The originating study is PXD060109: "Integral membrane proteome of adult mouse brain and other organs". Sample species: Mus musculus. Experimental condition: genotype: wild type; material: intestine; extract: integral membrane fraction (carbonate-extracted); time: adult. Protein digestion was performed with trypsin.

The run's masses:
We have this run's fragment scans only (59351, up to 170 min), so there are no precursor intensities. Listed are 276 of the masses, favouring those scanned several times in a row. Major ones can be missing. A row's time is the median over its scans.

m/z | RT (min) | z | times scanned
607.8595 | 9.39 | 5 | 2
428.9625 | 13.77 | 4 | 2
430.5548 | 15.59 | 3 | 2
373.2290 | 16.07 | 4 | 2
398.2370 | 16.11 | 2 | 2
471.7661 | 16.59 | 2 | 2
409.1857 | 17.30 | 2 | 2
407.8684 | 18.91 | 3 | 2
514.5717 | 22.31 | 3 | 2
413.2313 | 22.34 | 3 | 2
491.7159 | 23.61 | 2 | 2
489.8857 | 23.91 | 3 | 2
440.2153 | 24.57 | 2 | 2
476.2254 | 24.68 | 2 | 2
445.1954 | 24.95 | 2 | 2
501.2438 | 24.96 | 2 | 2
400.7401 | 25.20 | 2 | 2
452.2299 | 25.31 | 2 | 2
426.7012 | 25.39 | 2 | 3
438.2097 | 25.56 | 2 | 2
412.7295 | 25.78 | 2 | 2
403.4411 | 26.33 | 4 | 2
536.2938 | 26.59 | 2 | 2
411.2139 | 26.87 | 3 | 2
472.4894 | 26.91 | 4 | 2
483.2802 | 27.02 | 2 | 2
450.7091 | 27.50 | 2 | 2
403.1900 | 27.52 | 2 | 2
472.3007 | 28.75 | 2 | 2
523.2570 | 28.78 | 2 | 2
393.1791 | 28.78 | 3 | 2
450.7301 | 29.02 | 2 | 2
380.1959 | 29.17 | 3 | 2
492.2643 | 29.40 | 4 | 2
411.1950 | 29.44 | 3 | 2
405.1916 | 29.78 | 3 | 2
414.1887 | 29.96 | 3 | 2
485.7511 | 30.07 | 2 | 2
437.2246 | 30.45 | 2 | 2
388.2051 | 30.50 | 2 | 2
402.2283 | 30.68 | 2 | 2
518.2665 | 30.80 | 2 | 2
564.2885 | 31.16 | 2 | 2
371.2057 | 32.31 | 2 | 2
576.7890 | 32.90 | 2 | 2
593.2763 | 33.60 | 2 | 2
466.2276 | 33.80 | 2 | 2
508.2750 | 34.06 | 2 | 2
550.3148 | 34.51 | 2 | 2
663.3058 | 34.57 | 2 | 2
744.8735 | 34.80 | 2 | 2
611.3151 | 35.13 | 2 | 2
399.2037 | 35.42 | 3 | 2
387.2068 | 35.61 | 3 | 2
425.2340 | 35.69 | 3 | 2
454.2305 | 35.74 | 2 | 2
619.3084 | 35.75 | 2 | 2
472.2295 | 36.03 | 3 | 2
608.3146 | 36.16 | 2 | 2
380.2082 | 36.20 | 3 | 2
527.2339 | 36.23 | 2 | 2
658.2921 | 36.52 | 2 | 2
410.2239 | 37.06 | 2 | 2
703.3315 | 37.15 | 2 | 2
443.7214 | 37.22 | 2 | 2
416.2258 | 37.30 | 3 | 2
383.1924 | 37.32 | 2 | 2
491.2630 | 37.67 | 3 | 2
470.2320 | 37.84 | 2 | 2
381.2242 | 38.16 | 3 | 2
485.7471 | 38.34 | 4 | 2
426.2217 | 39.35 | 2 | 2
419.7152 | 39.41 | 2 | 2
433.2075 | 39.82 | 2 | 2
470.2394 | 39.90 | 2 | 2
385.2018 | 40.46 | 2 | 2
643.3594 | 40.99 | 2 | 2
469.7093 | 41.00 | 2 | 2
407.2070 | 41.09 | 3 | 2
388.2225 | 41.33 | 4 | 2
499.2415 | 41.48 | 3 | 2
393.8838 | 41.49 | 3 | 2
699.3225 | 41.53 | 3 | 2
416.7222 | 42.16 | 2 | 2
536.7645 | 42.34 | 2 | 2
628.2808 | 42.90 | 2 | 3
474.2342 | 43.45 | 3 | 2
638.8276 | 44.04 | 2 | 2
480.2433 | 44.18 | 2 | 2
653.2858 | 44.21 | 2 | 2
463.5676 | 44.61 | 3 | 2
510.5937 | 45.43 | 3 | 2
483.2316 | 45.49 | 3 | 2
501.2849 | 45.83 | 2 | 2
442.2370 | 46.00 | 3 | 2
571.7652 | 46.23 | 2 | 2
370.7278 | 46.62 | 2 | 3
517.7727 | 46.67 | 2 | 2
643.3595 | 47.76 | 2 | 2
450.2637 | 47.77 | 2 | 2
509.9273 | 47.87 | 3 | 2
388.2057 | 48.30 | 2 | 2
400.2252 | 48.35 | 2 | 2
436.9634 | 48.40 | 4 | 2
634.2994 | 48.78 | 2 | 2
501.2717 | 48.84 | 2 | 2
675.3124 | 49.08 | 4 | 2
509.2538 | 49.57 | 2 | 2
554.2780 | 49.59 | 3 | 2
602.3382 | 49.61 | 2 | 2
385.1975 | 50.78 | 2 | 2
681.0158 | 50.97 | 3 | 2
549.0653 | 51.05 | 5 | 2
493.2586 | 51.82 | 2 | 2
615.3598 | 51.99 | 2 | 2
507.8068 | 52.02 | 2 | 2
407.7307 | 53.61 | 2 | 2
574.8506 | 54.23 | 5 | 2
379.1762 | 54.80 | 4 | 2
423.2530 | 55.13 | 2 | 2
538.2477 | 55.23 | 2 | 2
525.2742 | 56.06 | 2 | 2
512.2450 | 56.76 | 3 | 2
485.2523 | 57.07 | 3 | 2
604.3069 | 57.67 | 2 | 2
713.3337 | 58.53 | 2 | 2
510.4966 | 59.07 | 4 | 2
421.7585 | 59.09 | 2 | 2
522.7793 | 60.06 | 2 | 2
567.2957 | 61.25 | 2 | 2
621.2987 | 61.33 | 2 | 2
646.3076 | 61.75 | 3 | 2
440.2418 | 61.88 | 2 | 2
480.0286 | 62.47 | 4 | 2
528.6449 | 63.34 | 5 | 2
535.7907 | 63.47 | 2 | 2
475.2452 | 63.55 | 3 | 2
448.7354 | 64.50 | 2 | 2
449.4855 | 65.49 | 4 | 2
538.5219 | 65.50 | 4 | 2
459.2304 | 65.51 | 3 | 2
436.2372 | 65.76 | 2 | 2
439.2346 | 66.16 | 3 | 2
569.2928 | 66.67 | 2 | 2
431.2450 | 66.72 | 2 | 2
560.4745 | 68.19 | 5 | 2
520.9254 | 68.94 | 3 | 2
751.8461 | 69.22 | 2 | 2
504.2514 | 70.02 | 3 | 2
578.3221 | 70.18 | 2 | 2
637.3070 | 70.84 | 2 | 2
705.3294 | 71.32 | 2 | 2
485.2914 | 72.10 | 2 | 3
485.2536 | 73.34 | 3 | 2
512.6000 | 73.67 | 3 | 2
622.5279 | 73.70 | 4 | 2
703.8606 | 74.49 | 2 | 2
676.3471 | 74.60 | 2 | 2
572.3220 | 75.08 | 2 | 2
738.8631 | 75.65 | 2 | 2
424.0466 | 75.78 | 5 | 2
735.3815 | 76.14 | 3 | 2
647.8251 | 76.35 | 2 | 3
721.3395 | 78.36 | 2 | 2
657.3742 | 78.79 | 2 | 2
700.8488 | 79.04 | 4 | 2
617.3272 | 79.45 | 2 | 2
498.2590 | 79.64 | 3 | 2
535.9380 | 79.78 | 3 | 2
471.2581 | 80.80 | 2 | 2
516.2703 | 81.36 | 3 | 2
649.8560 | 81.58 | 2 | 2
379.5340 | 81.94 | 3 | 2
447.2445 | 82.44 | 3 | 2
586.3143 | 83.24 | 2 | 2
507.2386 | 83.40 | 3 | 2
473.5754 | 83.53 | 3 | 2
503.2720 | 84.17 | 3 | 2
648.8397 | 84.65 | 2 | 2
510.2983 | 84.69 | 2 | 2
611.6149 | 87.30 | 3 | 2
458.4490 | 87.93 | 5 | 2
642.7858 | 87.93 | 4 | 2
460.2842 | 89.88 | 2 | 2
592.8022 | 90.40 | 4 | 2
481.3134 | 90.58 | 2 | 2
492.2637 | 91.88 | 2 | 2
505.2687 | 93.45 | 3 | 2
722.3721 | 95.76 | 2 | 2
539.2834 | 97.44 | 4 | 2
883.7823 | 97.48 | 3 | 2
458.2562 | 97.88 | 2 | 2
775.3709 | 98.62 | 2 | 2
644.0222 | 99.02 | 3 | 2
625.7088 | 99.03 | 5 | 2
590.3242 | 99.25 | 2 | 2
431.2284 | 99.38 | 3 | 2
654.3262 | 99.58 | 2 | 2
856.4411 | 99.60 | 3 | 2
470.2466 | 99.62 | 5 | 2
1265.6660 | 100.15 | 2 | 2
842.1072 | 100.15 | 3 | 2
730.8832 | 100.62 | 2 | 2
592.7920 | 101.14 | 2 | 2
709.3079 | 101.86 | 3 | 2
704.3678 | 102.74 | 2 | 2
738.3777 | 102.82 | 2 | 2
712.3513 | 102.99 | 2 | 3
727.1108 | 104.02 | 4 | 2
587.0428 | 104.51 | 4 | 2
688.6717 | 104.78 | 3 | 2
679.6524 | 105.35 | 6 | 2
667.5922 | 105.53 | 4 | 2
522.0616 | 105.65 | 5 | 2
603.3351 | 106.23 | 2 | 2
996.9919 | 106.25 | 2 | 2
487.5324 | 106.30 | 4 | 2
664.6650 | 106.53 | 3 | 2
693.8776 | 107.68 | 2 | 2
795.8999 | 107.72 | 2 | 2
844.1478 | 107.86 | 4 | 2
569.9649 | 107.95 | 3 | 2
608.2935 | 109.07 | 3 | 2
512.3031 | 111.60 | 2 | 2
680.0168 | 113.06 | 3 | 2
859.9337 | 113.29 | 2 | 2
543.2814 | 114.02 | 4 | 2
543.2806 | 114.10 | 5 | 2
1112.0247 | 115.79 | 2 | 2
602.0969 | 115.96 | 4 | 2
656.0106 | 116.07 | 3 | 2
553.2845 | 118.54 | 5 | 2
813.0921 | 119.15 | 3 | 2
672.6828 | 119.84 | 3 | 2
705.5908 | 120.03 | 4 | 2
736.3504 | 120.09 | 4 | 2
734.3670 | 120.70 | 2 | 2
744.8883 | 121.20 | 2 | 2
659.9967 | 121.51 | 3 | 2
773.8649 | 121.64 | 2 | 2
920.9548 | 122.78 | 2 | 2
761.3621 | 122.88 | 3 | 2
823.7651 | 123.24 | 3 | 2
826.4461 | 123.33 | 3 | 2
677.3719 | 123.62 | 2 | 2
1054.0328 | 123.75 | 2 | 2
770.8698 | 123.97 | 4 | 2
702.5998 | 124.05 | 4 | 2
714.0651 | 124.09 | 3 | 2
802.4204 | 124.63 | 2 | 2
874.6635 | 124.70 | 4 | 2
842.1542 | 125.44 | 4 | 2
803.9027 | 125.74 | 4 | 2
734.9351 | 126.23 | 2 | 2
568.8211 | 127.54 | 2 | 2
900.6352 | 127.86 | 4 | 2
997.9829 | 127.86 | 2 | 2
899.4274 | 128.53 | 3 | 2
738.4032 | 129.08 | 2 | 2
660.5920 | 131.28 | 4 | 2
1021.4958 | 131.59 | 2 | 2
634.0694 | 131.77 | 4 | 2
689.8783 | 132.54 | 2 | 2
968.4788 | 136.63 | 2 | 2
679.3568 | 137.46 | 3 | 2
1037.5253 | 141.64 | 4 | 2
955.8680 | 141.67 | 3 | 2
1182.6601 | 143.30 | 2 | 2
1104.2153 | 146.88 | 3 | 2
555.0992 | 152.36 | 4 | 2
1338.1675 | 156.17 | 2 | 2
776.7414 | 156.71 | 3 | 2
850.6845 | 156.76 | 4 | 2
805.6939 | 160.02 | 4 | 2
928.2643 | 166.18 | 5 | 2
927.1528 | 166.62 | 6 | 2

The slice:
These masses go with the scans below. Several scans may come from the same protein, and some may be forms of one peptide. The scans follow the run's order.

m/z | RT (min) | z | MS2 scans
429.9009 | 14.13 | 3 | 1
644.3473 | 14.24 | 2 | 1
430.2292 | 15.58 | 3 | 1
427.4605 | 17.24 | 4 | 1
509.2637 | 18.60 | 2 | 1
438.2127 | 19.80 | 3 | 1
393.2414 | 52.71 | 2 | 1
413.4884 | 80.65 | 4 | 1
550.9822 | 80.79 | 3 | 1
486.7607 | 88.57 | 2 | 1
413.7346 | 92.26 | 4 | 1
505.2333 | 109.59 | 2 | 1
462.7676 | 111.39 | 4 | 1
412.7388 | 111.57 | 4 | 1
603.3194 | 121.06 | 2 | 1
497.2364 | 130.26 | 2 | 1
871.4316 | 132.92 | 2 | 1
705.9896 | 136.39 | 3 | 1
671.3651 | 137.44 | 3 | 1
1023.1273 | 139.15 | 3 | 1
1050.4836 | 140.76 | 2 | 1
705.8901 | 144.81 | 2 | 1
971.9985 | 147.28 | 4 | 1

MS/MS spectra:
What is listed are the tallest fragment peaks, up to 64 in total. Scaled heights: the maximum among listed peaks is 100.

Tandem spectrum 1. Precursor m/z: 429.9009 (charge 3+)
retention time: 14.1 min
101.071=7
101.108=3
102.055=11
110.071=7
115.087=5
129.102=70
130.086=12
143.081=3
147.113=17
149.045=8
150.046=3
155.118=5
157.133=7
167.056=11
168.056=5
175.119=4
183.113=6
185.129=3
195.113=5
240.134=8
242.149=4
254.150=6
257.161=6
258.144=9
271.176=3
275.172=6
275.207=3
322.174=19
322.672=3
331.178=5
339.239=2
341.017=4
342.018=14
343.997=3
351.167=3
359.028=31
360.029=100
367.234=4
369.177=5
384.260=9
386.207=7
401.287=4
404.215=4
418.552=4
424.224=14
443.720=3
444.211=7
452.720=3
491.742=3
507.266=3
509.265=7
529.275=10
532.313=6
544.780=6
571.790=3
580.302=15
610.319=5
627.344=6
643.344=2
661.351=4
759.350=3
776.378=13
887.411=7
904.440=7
Fragment annotation: immonium Q (101.071), a1+ (101.108), immonium E (102.055), y1-H2O+ (129.102), y1-NH3+ (130.086), y1+ (147.113), b2-NH3+ (183.113), b3-NH3+ (254.150), y2-H2O+ (257.161), y2-NH3+ (258.144), b3+ (271.176), y2+ (275.172), y5-H2O++ (322.174), y5++ (331.178), b4-NH3+ (367.234), b4+ (384.260), y3-H2O+ (386.207), y3+ (404.215), parent-NH3+++ (424.224), y7-H2O++ (443.720), y7-NH3++ (444.211), y7++ (452.720), b9++ (507.266), y8++ (509.265), y4+ (532.313), y9++ (544.780), y10-NH3++ (571.790), y10++ (580.302), b6-NH3+ (610.319), b6+ (627.344), y5-H2O+ (643.344), y5+ (661.351), y6-NH3+ (759.350), y6+ (776.378), y7-NH3+ (887.411), y7+ (904.440)
Candidate sequences:
#1 KAALQDEKEQK (confidence 99%)
Protein: Cytochrome P450 4B1 (Cyp4b1, Q64462)

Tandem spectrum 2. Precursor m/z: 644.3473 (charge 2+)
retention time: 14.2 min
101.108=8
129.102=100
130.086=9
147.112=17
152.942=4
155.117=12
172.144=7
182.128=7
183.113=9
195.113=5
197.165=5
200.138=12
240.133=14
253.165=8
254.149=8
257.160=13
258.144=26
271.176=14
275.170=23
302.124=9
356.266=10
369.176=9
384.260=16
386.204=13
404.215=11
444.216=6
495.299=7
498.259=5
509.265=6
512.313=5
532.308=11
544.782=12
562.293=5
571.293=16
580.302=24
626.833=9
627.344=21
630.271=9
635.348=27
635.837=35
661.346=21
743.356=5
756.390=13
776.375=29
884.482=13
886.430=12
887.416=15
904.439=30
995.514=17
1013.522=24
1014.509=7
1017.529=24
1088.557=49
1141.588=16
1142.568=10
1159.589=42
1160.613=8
Same neutral mass as scan 1, in a different charge state and at about the same time. Shared peaks include scan 1's y3+, y4+, y5+, y6+, y7+, y8++, y9++ and y10++.
Fragment annotation: a1+ (101.108), y1-H2O+ (129.102), y1-NH3+ (130.086), y1+ (147.112), a2+ (172.144), b2-H2O+ (182.128), b2-NH3+ (183.113), b2+ (200.138), b3-H2O+ (253.165), b3-NH3+ (254.149), y2-H2O+ (257.160), y2-NH3+ (258.144), b3+ (271.176), y2+ (275.170), a4+ (356.266), b4+ (384.260), y3-H2O+ (386.204), y3+ (404.215), y7-NH3++ (444.216), b5-NH3+ (495.299), b9-H2O++ (498.259), y8++ (509.265), b5+ (512.313), y4+ (532.308), y9++ (544.782), b10-H2O++ (562.293), b10++ (571.293), y10++ (580.302), b6+ (627.344), parent-H2O++ (635.348), parent-NH3++ (635.837), y5+ (661.346), b7+ (756.390), y6+ (776.375), b8+ (884.482), y7-H2O+ (886.430), y7-NH3+ (887.416), y7+ (904.439), b9-H2O+ (995.514), b9+ (1013.522), y8+ (1017.529), y9+ (1088.557), b10+ (1141.588), y10-NH3+ (1142.568), y10+ (1159.589)
Candidate sequences:
#1 KAALQDEKEQK (confidence 99%)
Protein: Cytochrome P450 4B1 (Cyp4b1, Q64462)

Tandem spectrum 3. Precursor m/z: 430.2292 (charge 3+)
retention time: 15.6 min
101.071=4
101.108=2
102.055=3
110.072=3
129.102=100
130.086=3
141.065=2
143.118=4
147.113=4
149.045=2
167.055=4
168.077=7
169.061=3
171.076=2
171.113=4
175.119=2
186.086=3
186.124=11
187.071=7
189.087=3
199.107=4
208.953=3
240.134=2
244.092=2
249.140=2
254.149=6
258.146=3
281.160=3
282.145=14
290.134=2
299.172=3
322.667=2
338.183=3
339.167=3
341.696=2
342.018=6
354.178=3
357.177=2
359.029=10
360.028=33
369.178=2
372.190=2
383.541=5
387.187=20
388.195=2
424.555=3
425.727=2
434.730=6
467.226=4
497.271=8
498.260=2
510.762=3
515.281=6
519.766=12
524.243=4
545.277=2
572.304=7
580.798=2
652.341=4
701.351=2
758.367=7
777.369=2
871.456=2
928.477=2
Against scan 1, the neutral mass is about 0.98 Da heavier. Shared peaks include that scan's y1+. Shifted by that mass, divided by the ion's charge: scan 1's y6+ to 777.369, y9++ to 545.277, y10++ to 580.798.
Fragment annotation: immonium Q (101.071), a1+ (101.108), immonium E (102.055), y1-H2O+ (129.102), y1-NH3+ (130.086), y1+ (147.113), b3-NH3+ (254.149), y4-H2O++ (258.146), y5-H2O++ (322.667), y3-H2O+ (387.187), parent-NH3+++ (424.555), b9-H2O++ (498.260), y4-H2O+ (515.281), y9++ (545.277), y10++ (580.798), y6+ (777.369)
Candidate sequences:
#1 KAALQDEKEQ[Deamidated]K (confidence 60%)
#2 KAALQ[Deamidated]DEKEQK (confidence 5%)
The fragments leave the site open.
Protein: Cytochrome P450 4B1 (Cyp4b1, Q64462), if the peptide is right

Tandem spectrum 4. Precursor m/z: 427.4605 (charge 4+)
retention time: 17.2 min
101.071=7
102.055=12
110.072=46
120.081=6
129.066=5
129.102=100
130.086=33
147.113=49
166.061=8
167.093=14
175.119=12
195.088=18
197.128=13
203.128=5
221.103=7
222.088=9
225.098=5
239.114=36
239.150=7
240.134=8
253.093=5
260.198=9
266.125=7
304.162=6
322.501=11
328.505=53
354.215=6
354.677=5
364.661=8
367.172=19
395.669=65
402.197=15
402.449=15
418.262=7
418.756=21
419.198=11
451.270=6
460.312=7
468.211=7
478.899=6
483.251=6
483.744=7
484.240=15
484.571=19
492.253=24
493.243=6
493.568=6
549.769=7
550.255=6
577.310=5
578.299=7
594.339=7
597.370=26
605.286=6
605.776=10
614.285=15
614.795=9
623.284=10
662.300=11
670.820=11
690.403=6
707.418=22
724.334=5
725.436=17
Fragment annotation: immonium Q (101.071), immonium E (102.055), immonium H (110.072), y1-H2O+ (129.102), y1-NH3+ (130.086), y1+ (147.113), b2-H2O+ (221.103), b2+ (239.114), y7+++ (328.505), b3+ (367.172), y12++++ (402.197), y12++++ 13C (402.449), y7-H2O++ (483.251), y7-NH3++ (483.744), y7++ (492.253), y8++ (549.769), y9-H2O++ (605.286), y9-NH3++ (605.776), y9++ (614.285), y10++ (670.820), b6+ (724.334)
Candidate sequences:
#1 THQIEDERERHEK (confidence 99%)
Protein: 2-phosphoxylose phosphatase 1 (Pxylp1, Q8BHA9)

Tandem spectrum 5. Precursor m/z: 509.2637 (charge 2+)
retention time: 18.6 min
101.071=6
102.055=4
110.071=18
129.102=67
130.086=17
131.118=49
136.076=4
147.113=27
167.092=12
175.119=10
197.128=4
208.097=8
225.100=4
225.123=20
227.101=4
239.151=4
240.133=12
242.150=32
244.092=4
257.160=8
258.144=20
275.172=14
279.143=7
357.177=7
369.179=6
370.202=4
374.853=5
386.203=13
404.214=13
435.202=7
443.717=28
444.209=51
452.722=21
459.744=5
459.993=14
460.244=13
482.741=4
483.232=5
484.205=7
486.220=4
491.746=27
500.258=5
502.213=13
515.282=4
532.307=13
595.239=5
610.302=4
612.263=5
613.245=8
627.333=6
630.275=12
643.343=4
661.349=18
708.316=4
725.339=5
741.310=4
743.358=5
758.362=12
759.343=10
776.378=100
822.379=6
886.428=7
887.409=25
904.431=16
Relative to scan 2, the neutral mass is about 270.17 Da lighter. Recurring here: scan 2's y1+, y2+, y3+, y4+, y5+, y6+ and y7+. Shifted by that mass: that scan's b5+ to 242.150 (b2+ here), b6+ to 357.177 (b3+ here), b7+ to 486.220 (b4+ here), b9+ to 743.358 (b6+ here).
Fragment annotation: immonium Q (101.071), immonium E (102.055), y1-H2O+ (129.102), y1-NH3+ (130.086), y1+ (147.113), b2-NH3+ (225.123), b2+ (242.150), int(QD) (244.092), y2-H2O+ (257.160), y2-NH3+ (258.144), y2+ (275.172), b3+ (357.177), y3-H2O+ (386.203), y3+ (404.214), y7-H2O++ (443.717), y7-NH3++ (444.209), y7++ (452.722), b4+ (486.220), parent-H2O++ (500.258), int(DEKE) (502.213), y4-NH3+ (515.282), y4+ (532.307), y5-H2O+ (643.343), y5+ (661.349), b6-H2O+ (725.339), b6+ (743.358), y6-H2O+ (758.362), y6+ (776.378), y7-H2O+ (886.428), y7-NH3+ (887.409), y7+ (904.431)
Candidate sequences:
#1 LQDEKEQK (confidence 99%)
Protein: Cytochrome P450 4B1 (Cyp4b1, Q64462)

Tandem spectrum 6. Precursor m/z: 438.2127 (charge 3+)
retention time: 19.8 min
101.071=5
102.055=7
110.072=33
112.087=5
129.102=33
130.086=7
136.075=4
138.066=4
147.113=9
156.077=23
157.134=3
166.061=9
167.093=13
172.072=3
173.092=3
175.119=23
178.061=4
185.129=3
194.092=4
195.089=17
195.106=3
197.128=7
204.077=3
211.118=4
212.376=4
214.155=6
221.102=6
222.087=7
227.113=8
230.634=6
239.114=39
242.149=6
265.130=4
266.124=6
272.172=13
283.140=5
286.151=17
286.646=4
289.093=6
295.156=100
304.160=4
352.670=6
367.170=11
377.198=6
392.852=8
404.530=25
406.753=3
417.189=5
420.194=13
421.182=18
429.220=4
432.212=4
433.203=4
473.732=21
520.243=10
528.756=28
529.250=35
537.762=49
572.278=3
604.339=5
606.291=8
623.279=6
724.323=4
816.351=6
Against scan 4, the neutral mass is about 394.20 Da lighter. The peaks in common include that scan's b2+, b3+ and b6+. Shifted by that mass, divided by the ion's charge: scan 4's y7++ to 295.156 (y4++ here), y8++ to 352.670 (y5++ here), y9++ to 417.189 (y6++ here), y10++ to 473.732 (y7++ here).
Fragment annotation: immonium Q (101.071), immonium E (102.055), immonium H (110.072), immonium R-NH3 (112.087), y1+ (175.119), a2+ (211.118), int(QI-CO) (214.155), b2-H2O+ (221.102), y3++ (230.634), b2+ (239.114), int(QI) (242.149), int(HQ) (266.124), y2-H2O+ (286.151), y4-NH3++ (286.646), y4++ (295.156), y2+ (304.160), y5++ (352.670), b3+ (367.170), y9+++ (404.530), y6++ (417.189), parent-H2O+++ (432.212), y7++ (473.732), y8-H2O++ (528.756), y8-NH3++ (529.250), y8++ (537.762), y4-NH3+ (572.278), y9++ (606.291), b6+ (724.323), y6-NH3+ (816.351)
Candidate sequences:
#1 THQIEDERER (confidence 99%)
Protein: 2-phosphoxylose phosphatase 1 (Pxylp1, Q8BHA9)

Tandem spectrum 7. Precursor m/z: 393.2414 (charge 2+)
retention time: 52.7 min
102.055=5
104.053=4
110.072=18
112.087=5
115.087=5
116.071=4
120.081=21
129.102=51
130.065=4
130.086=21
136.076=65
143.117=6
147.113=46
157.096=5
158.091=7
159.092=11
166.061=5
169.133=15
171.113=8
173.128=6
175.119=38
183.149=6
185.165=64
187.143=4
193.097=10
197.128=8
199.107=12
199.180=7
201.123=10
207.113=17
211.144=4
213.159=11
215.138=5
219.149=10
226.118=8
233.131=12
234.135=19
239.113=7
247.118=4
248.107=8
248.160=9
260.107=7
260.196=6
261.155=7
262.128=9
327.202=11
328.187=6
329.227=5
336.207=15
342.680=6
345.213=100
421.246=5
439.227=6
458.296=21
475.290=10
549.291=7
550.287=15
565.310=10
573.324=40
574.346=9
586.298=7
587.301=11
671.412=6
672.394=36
Fragment annotation: y1-H2O+ (129.102), y1-NH3+ (130.086), y1+ (147.113), a2+ (185.165), b2+ (213.159), y2+ (248.160), y3-H2O+ (327.202), b3+ (328.187), y3+ (345.213), y4+ (458.296), y5+ (573.324), y6+ (672.394)
Candidate sequences:
#1 IVDIPTK (confidence 99%)
Protein: 2-phosphoxylose phosphatase 1 (Pxylp1, Q8BHA9)

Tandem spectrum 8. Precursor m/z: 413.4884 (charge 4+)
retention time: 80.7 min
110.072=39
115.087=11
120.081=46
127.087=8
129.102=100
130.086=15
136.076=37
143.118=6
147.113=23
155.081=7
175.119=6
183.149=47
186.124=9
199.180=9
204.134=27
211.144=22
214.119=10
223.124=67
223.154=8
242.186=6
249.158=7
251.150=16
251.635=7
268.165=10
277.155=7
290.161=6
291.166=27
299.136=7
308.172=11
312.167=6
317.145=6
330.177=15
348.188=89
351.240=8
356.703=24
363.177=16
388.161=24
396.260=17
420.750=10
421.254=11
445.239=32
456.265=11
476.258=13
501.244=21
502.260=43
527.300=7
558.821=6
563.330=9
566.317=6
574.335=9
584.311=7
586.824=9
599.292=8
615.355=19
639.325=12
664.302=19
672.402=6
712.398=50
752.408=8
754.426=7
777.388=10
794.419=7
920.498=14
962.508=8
Fragment annotation: immonium H (110.072), int(GP-CO) (127.087), y1-H2O+ (129.102), y1-NH3+ (130.086), immonium Y (136.076), y1+ (147.113), int(GP) (155.081), int(PL-CO) (183.149), y2-H2O+ (186.124), y2+ (204.134), int(PL) (211.144), y5-H2O++ (214.119), y5++ (223.124), int(IH-CO) (223.154), int(LK) (242.186), int(LY-CO) (249.158), int(IH) (251.150), y6++ (251.635), int(PLG) (268.165), int(LY) (277.155), y3+ (291.166), int(GPGS) (299.136), int(GIH) (308.172), y4-H2O+ (330.177), y4+ (348.188), y8++ (356.703), int(KPLG) (396.260), y9++ (420.750), int(GIHL) (421.254), y5+ (445.239), y13+++ (456.265), y6+ (502.260), int(IHLY) (527.300), y11++ (558.821), y8+ (712.398), b7-NH3+ (794.419)
Candidate sequences:
#1 NGIHLYLKPLGPGSGK (confidence 99%)
Protein: Cytochrome P450 4B1 (Cyp4b1, Q64462)

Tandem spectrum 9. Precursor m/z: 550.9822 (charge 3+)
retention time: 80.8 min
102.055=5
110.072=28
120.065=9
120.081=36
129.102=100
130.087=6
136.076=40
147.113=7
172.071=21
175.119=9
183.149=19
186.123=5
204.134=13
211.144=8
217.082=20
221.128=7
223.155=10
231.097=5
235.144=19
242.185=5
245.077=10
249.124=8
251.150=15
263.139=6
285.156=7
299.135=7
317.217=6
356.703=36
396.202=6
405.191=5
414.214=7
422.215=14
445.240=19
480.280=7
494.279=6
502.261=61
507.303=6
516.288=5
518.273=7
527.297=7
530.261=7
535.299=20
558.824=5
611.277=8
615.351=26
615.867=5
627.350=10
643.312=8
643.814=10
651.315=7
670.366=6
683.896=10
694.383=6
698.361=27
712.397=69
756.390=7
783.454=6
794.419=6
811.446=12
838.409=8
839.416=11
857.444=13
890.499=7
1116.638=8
The same neutral mass as scan 8, in a different charge state and at about the same time. Shared peaks include scan 8's y1+, y2+, y5+, y6+, y8+, y8++ and y11++.
Fragment annotation: immonium H (110.072), y1-H2O+ (129.102), y1-NH3+ (130.087), immonium Y (136.076), y1+ (147.113), b2+ (172.071), int(PL-CO) (183.149), y2-H2O+ (186.123), y2+ (204.134), int(PL) (211.144), int(IH-CO) (223.155), int(LK) (242.185), int(IH) (251.150), b3+ (285.156), int(GPGS) (299.135), y8++ (356.703), b4-NH3+ (405.191), int(HLY) (414.214), b4+ (422.215), y5+ (445.240), y6+ (502.261), a5+ (507.303), b5-NH3+ (518.273), int(IHLY) (527.297), b5+ (535.299), y11++ (558.824), y7+ (615.351), a6+ (670.366), y13++ (683.896), y8-H2O+ (694.383), b6+ (698.361), y8+ (712.397), a7+ (783.454), b7-NH3+ (794.419), b7+ (811.446), y11+ (1116.638)
Candidate sequences:
#1 NGIHLYLKPLGPGSGK (confidence 99%)
Protein: Cytochrome P450 4B1 (Cyp4b1, Q64462)
Probable second peptide in the scan: DETEFYLGK, charge 2, m/z 551.26; its peaks: b2+ (245.077), y3+ (317.217), y4+ (480.280), y5+ (627.350), y6+ (756.390), y7+ (857.444)

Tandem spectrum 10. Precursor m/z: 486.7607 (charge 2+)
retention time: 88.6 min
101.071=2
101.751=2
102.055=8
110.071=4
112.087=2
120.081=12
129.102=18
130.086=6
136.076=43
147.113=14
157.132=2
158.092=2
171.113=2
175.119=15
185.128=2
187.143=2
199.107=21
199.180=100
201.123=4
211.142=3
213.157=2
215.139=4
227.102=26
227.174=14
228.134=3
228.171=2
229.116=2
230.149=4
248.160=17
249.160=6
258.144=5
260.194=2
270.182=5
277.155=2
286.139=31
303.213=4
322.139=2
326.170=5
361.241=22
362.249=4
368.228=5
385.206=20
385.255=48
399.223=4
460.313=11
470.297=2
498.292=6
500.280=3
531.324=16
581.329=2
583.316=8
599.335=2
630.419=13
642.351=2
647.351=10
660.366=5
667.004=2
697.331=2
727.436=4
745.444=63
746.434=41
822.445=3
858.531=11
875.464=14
Fragment annotation: immonium E (102.055), immonium R-NH3 (112.087), immonium F (120.081), y1-NH3+ (158.092), y1+ (175.119), a2+ (199.107), b2+ (227.102), b3+ (326.170), y3-NH3+ (368.228), y3+ (385.255), y4+ (500.280), y5+ (647.351), y7+ (875.464)
Candidate sequences:
#1 PEVFDPLR (confidence 99%)
Protein: Cytochrome P450 4B1 (Cyp4b1, Q64462)

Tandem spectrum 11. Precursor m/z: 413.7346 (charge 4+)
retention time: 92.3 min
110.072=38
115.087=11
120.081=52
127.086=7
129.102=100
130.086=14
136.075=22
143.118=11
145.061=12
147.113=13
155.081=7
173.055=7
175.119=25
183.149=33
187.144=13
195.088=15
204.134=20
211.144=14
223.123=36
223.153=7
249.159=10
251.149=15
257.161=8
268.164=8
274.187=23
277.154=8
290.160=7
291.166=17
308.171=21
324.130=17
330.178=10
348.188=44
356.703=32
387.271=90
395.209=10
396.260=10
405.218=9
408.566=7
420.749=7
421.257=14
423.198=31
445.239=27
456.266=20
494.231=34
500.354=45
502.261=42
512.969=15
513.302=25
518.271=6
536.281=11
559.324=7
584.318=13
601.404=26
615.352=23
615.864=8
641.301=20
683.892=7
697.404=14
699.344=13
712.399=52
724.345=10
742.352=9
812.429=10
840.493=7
Relative to scan 9, the neutral mass is about 0.98 Da heavier. Recurring here: scan 9's y1+, y2+, y5+, y6+, y8+, y8++ and y13++. Shifted by that mass: that scan's b2+ to 173.055, b4+ to 423.198, b5+ to 536.281, b6+ to 699.344, b7+ to 812.429.
Fragment annotation: immonium H (110.072), int(GP-CO) (127.086), y1-H2O+ (129.102), y1-NH3+ (130.086), immonium Y (136.075), a2+ (145.061), y1+ (147.113), int(GP) (155.081), b2+ (173.055), int(PL-CO) (183.149), y2+ (204.134), int(PL) (211.144), y5++ (223.123), int(IH-CO) (223.153), int(LY-CO) (249.159), int(IH) (251.149), int(PLG) (268.164), int(LY) (277.154), y3+ (291.166), int(GIH) (308.171), y4-H2O+ (330.178), y4+ (348.188), y8++ (356.703), int(KPLG) (396.260), y9++ (420.749), int(GIHL) (421.257), b4+ (423.198), y5+ (445.239), y13+++ (456.266), y6+ (502.261), y15+++ (512.969), y15+++ 13C (513.302), b5-H2O+ (518.271), b5+ (536.281), y13++ (683.892), b6+ (699.344), y8+ (712.399), b7+ (812.429), y9+ (840.493)
Candidate sequences:
#1 N[Deamidated]GIHLYLKPLGPGSGK (confidence 98%)
Protein: Cytochrome P450 4B1 (Cyp4b1, Q64462)

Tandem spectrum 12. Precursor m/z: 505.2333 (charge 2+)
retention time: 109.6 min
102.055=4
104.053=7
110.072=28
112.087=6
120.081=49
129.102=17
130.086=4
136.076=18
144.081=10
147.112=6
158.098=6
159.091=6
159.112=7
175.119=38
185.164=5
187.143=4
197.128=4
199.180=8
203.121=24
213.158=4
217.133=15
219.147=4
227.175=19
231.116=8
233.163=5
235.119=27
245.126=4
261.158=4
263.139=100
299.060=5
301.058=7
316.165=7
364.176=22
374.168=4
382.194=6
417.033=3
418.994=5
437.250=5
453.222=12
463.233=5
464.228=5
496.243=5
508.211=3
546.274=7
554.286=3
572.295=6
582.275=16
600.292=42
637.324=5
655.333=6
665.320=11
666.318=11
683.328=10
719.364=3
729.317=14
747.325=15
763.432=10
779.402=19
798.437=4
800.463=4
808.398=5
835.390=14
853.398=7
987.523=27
Fragment annotation: immonium M (104.053), immonium H (110.072), immonium F (120.081), b2+ (235.119), y2-H2O+ (245.126), y2+ (263.139), int(PFA) (316.165), b3-H2O+ (364.176), b6++ (374.168), b4+ (453.222), int(PFAF) (463.233), a5+ (572.295), b5-H2O+ (582.275), b5+ (600.292), b6-CH4SO+ (683.328), b6-H2O+ (729.317), b6+ (747.325), y7-CH4SO+ (808.398)
Candidate sequences:
#1 HPFAFM[Oxidation]PF (confidence 99%)
Protein: Cytochrome P450 4B1 (Cyp4b1, Q64462)

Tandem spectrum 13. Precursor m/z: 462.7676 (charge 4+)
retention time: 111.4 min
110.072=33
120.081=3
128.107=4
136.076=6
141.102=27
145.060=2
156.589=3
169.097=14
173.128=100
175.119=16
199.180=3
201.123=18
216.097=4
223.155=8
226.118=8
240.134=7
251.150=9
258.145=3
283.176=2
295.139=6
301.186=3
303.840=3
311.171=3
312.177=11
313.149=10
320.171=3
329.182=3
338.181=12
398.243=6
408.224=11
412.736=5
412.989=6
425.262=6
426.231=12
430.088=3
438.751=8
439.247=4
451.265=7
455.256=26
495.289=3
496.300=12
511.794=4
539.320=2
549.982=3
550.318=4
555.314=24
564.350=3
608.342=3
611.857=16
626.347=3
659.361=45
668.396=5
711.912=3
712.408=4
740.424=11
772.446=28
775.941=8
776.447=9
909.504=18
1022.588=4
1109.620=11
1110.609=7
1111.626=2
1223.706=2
Fragment annotation: immonium H (110.072), immonium Y (136.076), int(PA-CO) (141.102), int(GS) (145.060), int(PA) (169.097), a2+ (173.128), y1+ (175.119), b2+ (201.123), int(AGS) (216.097), int(LH-CO) (223.155), int(PAG) (226.118), int(GSL-H2O) (240.134), int(LH) (251.150), int(GSL) (258.145), y7+++ (303.840), y2+ (312.177), int(PAGS) (313.149), int(SLH-H2O) (320.171), int(AGSL) (329.182), int(SLH) (338.181), b5-H2O+ (408.224), y15++++ (412.736), y15++++ 13C (412.989), y3+ (425.262), b5+ (426.231), int(ISLH) (451.265), y7++ (455.256), y4+ (496.300), y8++ (511.794), int(PAGSLI) (539.320), y15+++ (549.982), y15+++ 13C (550.318), y9++ (555.314), b7-H2O+ (608.342), y10++ (611.857), b7+ (626.347), y5+ (659.361), y11++ (668.396), y12++ (711.912), y12++ 13C (712.408), y13++ (740.424), y6+ (772.446), y14++ (775.941), y14++ 13C (776.447), y7+ (909.504), y8+ (1022.588), y9+ (1109.620)
Candidate sequences:
#1 SLPAGSLISLHIYALHR (confidence 99%)
Protein: Cytochrome P450 4B1 (Cyp4b1, Q64462)

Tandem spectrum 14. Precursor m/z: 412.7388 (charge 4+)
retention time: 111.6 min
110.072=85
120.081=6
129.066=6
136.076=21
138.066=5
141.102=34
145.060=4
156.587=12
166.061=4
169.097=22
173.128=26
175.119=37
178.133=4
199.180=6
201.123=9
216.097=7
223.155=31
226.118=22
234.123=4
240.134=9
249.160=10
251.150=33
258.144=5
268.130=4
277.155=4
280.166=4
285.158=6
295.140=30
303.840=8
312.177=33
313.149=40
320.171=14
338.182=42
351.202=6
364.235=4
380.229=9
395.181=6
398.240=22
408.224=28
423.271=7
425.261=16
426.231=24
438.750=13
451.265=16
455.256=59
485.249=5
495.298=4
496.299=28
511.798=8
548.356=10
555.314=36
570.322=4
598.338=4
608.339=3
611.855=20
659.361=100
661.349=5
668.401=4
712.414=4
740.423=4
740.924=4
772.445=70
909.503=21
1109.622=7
Against scan 13, the neutral mass is about 200.12 Da lighter. Shared peaks include scan 13's y7++, y7+++, y8++, y9+, y9++, y10++, y11++ and y13++. Shifted by that mass: scan 13's b5+ to 226.118 (b3+ here), b7+ to 426.231 (b5+ here).
Fragment annotation: immonium H (110.072), int(AG) (129.066), immonium Y (136.076), a2+ (141.102), int(GS) (145.060), b2+ (169.097), int(SL-CO) (173.128), y1+ (175.119), int(SL) (201.123), int(AGS) (216.097), int(LH-CO) (223.155), b3+ (226.118), int(GSL-H2O) (240.134), int(IY-CO) (249.160), int(LH) (251.150), int(GSL) (258.144), int(IY) (277.155), a4+ (285.158), b4-H2O+ (295.140), y7+++ (303.840), y2+ (312.177), b4+ (313.149), int(SLH-H2O) (320.171), int(SLH) (338.182), int(LHI) (364.235), a5+ (398.240), b5-H2O+ (408.224), y3+ (425.261), b5+ (426.231), b9++ (438.750), int(ISLH) (451.265), y7++ (455.256), int(HIYA) (485.249), y4+ (496.299), y8++ (511.798), y9++ (555.314), b7-H2O+ (608.339), y10++ (611.855), y5+ (659.361), y11++ (668.401), y13++ (740.423), y13++ 13C (740.924), y6+ (772.445), y7+ (909.503), y9+ (1109.622)
Candidate sequences:
#1 PAGSLISLHIYALHR (confidence 99%)
Protein: Cytochrome P450 4B1 (Cyp4b1, Q64462)

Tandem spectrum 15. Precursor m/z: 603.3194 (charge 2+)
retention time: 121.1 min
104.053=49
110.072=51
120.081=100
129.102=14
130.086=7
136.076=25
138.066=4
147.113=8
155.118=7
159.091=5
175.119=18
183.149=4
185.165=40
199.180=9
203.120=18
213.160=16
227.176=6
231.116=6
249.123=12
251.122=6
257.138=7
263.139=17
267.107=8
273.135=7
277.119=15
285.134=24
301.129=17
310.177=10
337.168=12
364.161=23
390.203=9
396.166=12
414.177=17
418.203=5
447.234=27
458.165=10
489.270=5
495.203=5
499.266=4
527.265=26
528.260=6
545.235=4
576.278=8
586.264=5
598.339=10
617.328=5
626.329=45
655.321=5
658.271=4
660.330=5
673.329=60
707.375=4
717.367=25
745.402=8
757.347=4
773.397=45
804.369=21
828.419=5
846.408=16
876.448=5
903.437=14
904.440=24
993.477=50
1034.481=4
Fragment annotation: immonium F (120.081), immonium W (159.091), y1+ (175.119), a2+ (185.165), b2+ (213.160), int(FEL) (390.203), y3+ (418.203), b4+ (489.270), y5+ (717.367), y6+ (846.408), y7+ (993.477)
Candidate sequences:
#1 LVFELWQDR (confidence 99%)
Protein: 2-phosphoxylose phosphatase 1 (Pxylp1, Q8BHA9)
Probable second peptide in the scan: HFELVFMVMPEHYK, charge 3, m/z 602.96; its peaks: y1+ (147.113), b2+ (285.134), y2+ (310.177), b3+ (414.177), y3+ (447.234), b4+ (527.265), y4+ (576.278), b5+ (626.329), y5+ (673.329), b6+ (773.397), y6+ (804.369), y7+ (903.437), b7+ (904.440), y8+ (1034.481)

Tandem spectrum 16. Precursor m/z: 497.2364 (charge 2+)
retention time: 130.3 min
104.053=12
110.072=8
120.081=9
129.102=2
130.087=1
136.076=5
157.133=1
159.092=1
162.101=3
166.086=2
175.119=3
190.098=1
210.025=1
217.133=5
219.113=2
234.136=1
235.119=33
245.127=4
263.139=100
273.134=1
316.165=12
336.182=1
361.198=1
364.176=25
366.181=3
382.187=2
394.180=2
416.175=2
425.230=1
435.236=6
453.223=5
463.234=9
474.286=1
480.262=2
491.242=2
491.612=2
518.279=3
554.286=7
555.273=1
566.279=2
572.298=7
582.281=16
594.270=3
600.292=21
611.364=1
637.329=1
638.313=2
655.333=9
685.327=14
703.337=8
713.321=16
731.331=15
Relative to scan 12, this peptide measures about 15.99 Da lighter. The peaks in common include scan 12's b2+, b4+, b5+ and y2+. Shifted by that mass: scan 12's b6+ to 731.331.
Fragment annotation: immonium M (104.053), immonium H (110.072), immonium F (120.081), y1+ (166.086), int(FA) (219.113), b2+ (235.119), y2-H2O+ (245.127), y2+ (263.139), int(PFA) (316.165), b3-H2O+ (364.176), int(FAF) (366.181), b3+ (382.187), y3+ (394.180), a4+ (425.230), b4+ (453.223), int(PFAF) (463.234), a5+ (572.298), b5-H2O+ (582.281), int(PFAFM) (594.270), b5+ (600.292), a6+ (703.337), b6-H2O+ (713.321), b6+ (731.331)
Candidate sequences:
#1 HPFAFMPF (confidence 99%)
Protein: Cytochrome P450 4B1 (Cyp4b1, Q64462)

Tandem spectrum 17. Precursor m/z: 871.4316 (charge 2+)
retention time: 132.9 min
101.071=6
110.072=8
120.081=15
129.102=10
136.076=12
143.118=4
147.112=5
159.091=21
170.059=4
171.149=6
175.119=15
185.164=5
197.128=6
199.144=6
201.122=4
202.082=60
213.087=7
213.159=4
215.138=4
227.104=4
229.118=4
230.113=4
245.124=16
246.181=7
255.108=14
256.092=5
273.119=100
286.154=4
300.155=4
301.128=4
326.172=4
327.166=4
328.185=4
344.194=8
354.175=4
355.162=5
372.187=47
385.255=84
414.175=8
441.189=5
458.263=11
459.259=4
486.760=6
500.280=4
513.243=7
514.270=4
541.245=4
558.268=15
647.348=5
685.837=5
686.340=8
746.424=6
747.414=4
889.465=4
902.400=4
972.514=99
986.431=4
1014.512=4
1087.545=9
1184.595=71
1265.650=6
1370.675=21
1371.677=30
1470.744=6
Compared with scan 10, the neutral mass is about 769.34 Da heavier. Shared peaks include scan 10's y1+, y3+, y4+ and y5+.
Fragment annotation: immonium F (120.081), immonium W (159.091), y1+ (175.119), int(EV-CO) (201.122), b2+ (202.082), int(PD) (213.087), int(PE) (227.104), int(EV) (229.118), a3+ (245.124), b3-H2O+ (255.108), b3-NH3+ (256.092), b3+ (273.119), int(VW) (286.154), int(PEV) (326.172), a4+ (344.194), b4-H2O+ (354.175), b4-NH3+ (355.162), b4+ (372.187), y3+ (385.255), y8++ (486.760), y4+ (500.280), b5-NH3+ (541.245), b5+ (558.268), y5+ (647.348), y11++ (685.837), y11++ 13C (686.340), y6+ (746.424), y8+ (972.514), y9+ (1087.545), y10+ (1184.595), y11+ (1370.675), y11+ 13C (1371.677)
Candidate sequences:
#1 NSAVWPDPEVFDPLR (confidence 99%)
Protein: Cytochrome P450 4B1 (Cyp4b1, Q64462)

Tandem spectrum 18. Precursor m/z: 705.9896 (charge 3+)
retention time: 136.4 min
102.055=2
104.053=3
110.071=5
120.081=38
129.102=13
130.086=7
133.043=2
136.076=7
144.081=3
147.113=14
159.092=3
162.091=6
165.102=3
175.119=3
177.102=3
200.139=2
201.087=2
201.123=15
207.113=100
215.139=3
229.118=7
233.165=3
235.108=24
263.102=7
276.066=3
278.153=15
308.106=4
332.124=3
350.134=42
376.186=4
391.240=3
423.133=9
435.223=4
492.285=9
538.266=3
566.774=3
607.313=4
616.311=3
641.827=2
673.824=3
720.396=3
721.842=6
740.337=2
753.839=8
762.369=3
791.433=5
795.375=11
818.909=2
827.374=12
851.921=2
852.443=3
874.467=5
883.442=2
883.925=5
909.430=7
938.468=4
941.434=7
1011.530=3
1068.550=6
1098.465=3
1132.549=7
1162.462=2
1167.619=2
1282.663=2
Fragment annotation: immonium M (104.053), immonium H (110.071), immonium F (120.081), y1-H2O+ (129.102), y1-NH3+ (130.086), immonium C(cam) (133.043), y1+ (147.113), int(DI-CO) (201.123), a2+ (207.113), int(TL) (215.139), int(DI) (229.118), b2+ (235.108), int(FD) (263.102), int(C[Carbamidomethyl]D) (276.066), y2+ (278.153), int(FC[Carbamidomethyl]) (308.106), b3-H2O+ (332.124), b3+ (350.134), int(FDI) (376.186), y3+ (391.240), int(FC[Carbamidomethyl]D) (423.133), y4+ (492.285), y9++ (538.266), y10++ (566.774), y5+ (607.313), y11++ (616.311), y12-CH4SO++ (641.827), y12++ (673.824), y6+ (720.396), y13-CH4SO++ (721.842), y13++ (753.839), y7+ (791.433), y14-CH4SO++ (795.375), y14++ (827.374), y15-CH4SO++ (851.921), y8-CH4SO+ (874.467), y15++ (883.925), y16-CH4SO++ (909.430), y8+ (938.468), y16++ (941.434), y9-CH4SO+ (1011.530), y10-CH4SO+ (1068.550), y10+ (1132.549), y11-CH4SO+ (1167.619)
Candidate sequences:
#1 SFDIFC[Carbamidomethyl]DVGHM[Oxidation]ALDTLMK (confidence 99%)
Protein: Cytochrome P450 4B1 (Cyp4b1, Q64462)

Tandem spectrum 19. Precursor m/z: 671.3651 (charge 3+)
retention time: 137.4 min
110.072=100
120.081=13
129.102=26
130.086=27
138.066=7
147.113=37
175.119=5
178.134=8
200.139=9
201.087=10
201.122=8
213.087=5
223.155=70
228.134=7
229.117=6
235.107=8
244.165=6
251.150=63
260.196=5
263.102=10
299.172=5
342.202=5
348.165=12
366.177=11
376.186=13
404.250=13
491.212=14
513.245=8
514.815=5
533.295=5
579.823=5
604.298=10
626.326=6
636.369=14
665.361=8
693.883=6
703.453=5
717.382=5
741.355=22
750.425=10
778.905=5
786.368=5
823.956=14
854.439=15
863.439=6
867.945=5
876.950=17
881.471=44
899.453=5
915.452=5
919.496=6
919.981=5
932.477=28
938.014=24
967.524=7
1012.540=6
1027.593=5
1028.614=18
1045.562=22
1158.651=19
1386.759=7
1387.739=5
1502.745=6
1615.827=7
Fragment annotation: immonium H (110.072), immonium F (120.081), y1-H2O+ (129.102), y1-NH3+ (130.086), y1+ (147.113), int(LD-CO) (201.122), a2+ (223.155), int(LD) (229.117), int(DF-CO) (235.107), b2+ (251.150), y2+ (260.196), int(DF) (263.102), int(LDI) (342.202), b3-H2O+ (348.165), b3+ (366.177), int(LDF) (376.186), y4+ (404.250), int(DFLD) (491.212), b4+ (513.245), y5+ (533.295), y11++ (579.823), b5+ (626.326), y12++ (636.369), parent-H2O+++ (665.361), y13++ (693.883), b6+ (741.355), y14++ (750.425), y15++ (823.956), b7+ (854.439), b16-H2O++ (867.945), b16++ (876.950), y16++ (881.471), y9-NH3+ (915.452), y9+ (932.477), y17++ (938.014), b8+ (967.524), y10+ (1045.562), y11+ (1158.651), y13+ (1386.759)
Candidate sequences:
#1 HLDFLDILLGARDESGIK (confidence 99%)
Protein: Cytochrome P450 4B1 (Cyp4b1, Q64462)

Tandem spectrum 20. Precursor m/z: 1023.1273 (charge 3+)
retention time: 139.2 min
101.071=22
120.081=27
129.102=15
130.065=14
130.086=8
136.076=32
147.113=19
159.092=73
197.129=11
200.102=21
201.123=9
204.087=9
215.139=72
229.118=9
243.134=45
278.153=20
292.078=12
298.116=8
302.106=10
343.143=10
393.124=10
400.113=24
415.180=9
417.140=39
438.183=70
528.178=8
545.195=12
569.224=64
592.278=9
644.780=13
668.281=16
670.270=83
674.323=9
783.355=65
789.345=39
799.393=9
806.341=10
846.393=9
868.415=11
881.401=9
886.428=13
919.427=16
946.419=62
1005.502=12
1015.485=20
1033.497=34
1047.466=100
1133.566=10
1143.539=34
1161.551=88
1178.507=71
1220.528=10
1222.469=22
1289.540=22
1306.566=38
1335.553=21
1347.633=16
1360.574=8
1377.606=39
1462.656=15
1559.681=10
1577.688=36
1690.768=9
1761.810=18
Fragment annotation: immonium Q (101.071), immonium F (120.081), y1-H2O+ (129.102), y1-NH3+ (130.086), immonium Y (136.076), y1+ (147.113), immonium W (159.092), int(AQ) (200.102), int(DL-CO) (201.123), a2+ (215.139), int(DL) (229.118), b2+ (243.134), y2+ (278.153), int(MC[Carbamidomethyl]) (292.078), int(TMC[Carbamidomethyl]) (393.124), int(DDLA) (415.180), int(WDD) (417.140), y3+ (438.183), int(QWDD) (545.195), y4+ (569.224), y10-H2O++ (644.780), y5+ (670.270), b11++ (674.323), y6+ (783.355), b13++ (789.345), b7+ (799.393), b8-H2O+ (868.415), b15++ (881.401), b8+ (886.428), y7+ (946.419), a9+ (1005.502), b9-H2O+ (1015.485), b9+ (1033.497), y8+ (1047.466), b10-H2O+ (1143.539), b10+ (1161.551), y9+ (1178.507), y10-NH3+ (1289.540), y10+ (1306.566), b11+ (1347.633), y11-NH3+ (1360.574), y11+ (1377.606), b12+ (1462.656), b13-H2O+ (1559.681), b13+ (1577.688), b14+ (1690.768), b15+ (1761.810)
Candidate sequences:
#1 EILGDRDSFQWDDLAQMTYLTMC[Carbamidomethyl]MK (confidence 99%)
Protein: Cytochrome P450 4B1 (Cyp4b1, Q64462)

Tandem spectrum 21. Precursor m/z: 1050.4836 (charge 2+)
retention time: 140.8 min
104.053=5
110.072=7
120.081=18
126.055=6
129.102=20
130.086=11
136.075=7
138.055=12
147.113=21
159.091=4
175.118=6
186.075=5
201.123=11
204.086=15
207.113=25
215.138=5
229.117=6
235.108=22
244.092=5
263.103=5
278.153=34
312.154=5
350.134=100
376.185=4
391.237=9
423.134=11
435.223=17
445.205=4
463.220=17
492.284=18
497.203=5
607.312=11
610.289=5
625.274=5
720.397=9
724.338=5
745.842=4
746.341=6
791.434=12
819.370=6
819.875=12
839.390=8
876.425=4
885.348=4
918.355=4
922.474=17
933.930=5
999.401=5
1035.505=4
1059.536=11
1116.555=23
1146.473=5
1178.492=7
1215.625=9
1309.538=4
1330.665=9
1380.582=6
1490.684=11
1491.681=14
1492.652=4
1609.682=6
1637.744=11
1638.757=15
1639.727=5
Against scan 18, this peptide measures about 15.99 Da lighter. Shared peaks include scan 18's b3+, y1+, y2+, y3+, y4+, y5+, y6+ and y7+. Shifted by that mass, divided by the ion's charge: that scan's y8+ to 922.474, y10+ to 1116.555, y13++ to 745.842, y14++ to 819.370.
Fragment annotation: immonium M (104.053), immonium H (110.072), immonium F (120.081), y1-H2O+ (129.102), y1-NH3+ (130.086), y1+ (147.113), int(DI-CO) (201.123), a2+ (207.113), int(TL) (215.138), int(DI) (229.117), b2+ (235.108), int(FD) (263.103), y2+ (278.153), b3+ (350.134), int(FDI) (376.185), y3+ (391.237), int(FC[Carbamidomethyl]D) (423.134), a4+ (435.223), b4-H2O+ (445.205), b4+ (463.220), y4+ (492.284), y5+ (607.312), b5+ (610.289), y6+ (720.397), y13++ (745.842), y13++ 13C (746.341), y7+ (791.434), y14++ (819.370), y14++ 13C (819.875), b7+ (885.348), y8+ (922.474), y9+ (1059.536), y10+ (1116.555), b10+ (1178.492), y11+ (1215.625), b11+ (1309.538), y12+ (1330.665), b12+ (1380.582), y13+ (1490.684), y13+ 13C (1491.681), y14+ (1637.744), y14+ 13C (1638.757)
Candidate sequences:
#1 SFDIFC[Carbamidomethyl]DVGHMALDTLMK (confidence 99%)
Protein: Cytochrome P450 4B1 (Cyp4b1, Q64462)

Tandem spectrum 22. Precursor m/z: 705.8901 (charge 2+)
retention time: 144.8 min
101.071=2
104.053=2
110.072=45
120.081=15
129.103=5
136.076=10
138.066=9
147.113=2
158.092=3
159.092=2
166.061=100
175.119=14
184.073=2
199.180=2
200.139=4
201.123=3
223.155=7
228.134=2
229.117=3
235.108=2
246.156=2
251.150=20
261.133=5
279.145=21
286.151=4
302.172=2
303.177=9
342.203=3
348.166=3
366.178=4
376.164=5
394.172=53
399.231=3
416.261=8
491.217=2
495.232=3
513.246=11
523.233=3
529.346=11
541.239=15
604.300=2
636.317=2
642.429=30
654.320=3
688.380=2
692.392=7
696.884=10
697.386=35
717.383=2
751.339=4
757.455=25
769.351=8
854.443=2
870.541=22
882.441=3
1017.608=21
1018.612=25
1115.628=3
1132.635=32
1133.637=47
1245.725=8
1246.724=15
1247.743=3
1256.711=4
Fragment annotation: immonium H (110.072), immonium F (120.081), a1+ (138.066), y1-NH3+ (158.092), b1+ (166.061), y1+ (175.119), int(LD-CO) (201.123), int(LD) (229.117), y2+ (246.156), a2+ (251.150), b2-H2O+ (261.133), b2+ (279.145), y3-NH3+ (286.151), y3+ (303.177), int(LDI) (342.203), a3+ (366.178), b3-H2O+ (376.164), b3+ (394.172), y4-NH3+ (399.231), y4+ (416.261), int(DFLD) (491.217), a4+ (513.246), b4-H2O+ (523.233), y5+ (529.346), b4+ (541.239), b5-H2O+ (636.317), y6+ (642.429), b5+ (654.320), parent-H2O++ (696.884), b6-H2O+ (751.339), y7+ (757.455), b6+ (769.351), a7+ (854.443), y8+ (870.541), b7+ (882.441), y9+ (1017.608), y9+ 13C (1018.612), y10+ (1132.635), y11+ (1245.725)
Candidate sequences:
#1 [Formyl]-HLDFLDILLGAR (confidence 90%)
Protein: Cytochrome P450 4B1 (Cyp4b1, Q64462)

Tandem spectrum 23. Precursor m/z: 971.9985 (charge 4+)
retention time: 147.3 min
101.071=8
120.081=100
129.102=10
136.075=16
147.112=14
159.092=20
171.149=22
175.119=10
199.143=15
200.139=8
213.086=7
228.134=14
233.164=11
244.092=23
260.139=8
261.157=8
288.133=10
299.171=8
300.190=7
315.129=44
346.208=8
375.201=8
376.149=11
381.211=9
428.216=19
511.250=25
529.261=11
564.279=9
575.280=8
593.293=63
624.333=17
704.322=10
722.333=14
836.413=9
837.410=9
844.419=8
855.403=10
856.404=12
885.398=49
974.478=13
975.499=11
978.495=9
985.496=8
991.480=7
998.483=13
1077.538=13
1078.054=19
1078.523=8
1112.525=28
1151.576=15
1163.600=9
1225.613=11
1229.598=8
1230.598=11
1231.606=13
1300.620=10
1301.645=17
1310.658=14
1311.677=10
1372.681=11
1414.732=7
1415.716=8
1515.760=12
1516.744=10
Fragment annotation: immonium Q (101.071), immonium F (120.081), y1-H2O+ (129.102), immonium Y (136.075), y1+ (147.112), immonium W (159.092), a2+ (171.149), b2+ (199.143), y2-H2O+ (200.139), int(PD) (213.086), int(LN) (228.134), int(FI-CO) (233.164), int(TW-CO) (260.139), int(FI) (261.157), int(TW) (288.133), int(LGQ) (299.171), b3+ (300.190), int(FLN) (375.201), int(PDY) (376.149), y3+ (381.211), y5-H2O+ (575.280), y5+ (593.293), y6-H2O+ (704.322), y6+ (722.333), b7+ (844.419), y7+ (885.398), b8+ (991.480), y8+ (998.483), b18++ (1077.538), y9+ (1112.525), y10+ (1225.613), y30+++ (1229.598), y11+ (1372.681)
Candidate sequences:
#1 VVTWTEQFPYAHPLWLGQFIVFLNIYEPDYAK (confidence 90%)
Protein: Cytochrome P450 4B1 (Cyp4b1, Q64462)

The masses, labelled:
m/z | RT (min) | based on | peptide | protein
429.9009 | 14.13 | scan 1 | KAALQDEKEQK | Cyp4b1
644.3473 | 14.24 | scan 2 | KAALQDEKEQK | Cyp4b1
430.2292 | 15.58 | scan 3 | KAALQDEKEQ[Deamidated]K (uncertain) | Cyp4b1, if the peptide is right
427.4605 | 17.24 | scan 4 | THQIEDERERHEK | Pxylp1
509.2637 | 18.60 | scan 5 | LQDEKEQK | Cyp4b1
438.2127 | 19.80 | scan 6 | THQIEDERER | Pxylp1
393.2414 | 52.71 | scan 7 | IVDIPTK | Pxylp1
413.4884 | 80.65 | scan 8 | NGIHLYLKPLGPGSGK | Cyp4b1
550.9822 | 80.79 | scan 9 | NGIHLYLKPLGPGSGK | Cyp4b1
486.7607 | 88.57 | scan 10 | PEVFDPLR | Cyp4b1
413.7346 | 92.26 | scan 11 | N[Deamidated]GIHLYLKPLGPGSGK | Cyp4b1
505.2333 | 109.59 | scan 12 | HPFAFM[Oxidation]PF | Cyp4b1
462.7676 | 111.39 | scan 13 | SLPAGSLISLHIYALHR | Cyp4b1
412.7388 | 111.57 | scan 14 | PAGSLISLHIYALHR | Cyp4b1
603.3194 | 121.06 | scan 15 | LVFELWQDR | Pxylp1
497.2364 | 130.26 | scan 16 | HPFAFMPF | Cyp4b1
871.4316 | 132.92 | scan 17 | NSAVWPDPEVFDPLR | Cyp4b1
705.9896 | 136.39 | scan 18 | SFDIFC[Carbamidomethyl]DVGHM[Oxidation]ALDTLMK | Cyp4b1
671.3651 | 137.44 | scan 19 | HLDFLDILLGARDESGIK | Cyp4b1
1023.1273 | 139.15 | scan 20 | EILGDRDSFQWDDLAQMTYLTMC[Carbamidomethyl]MK | Cyp4b1
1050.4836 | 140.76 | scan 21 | SFDIFC[Carbamidomethyl]DVGHMALDTLMK | Cyp4b1
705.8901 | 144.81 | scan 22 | [Formyl]-HLDFLDILLGAR | Cyp4b1
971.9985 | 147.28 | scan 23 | VVTWTEQFPYAHPLWLGQFIVFLNIYEPDYAK | Cyp4b1

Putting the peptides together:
- Scans 1, 2, 5, 8, 9, 10, 11, 12, 13, 14, 16, 17, 18, 19, 20, 21, 22 and 23: 13 peptides of Cytochrome P450 4B1 (Cyp4b1, Q64462). These scans cover residues 70-101, 177-194, 265-275, 282-299, 347-371, 398-429, 439-446 and 496-511 of its 511 residues. Scan 3 may belong here too.
- Scans 4, 6, 7 and 15: 4 peptides of 2-phosphoxylose phosphatase 1 (Pxylp1, Q8BHA9). These scans cover residues 281-287, 326-338 and 403-411 of its 480 residues.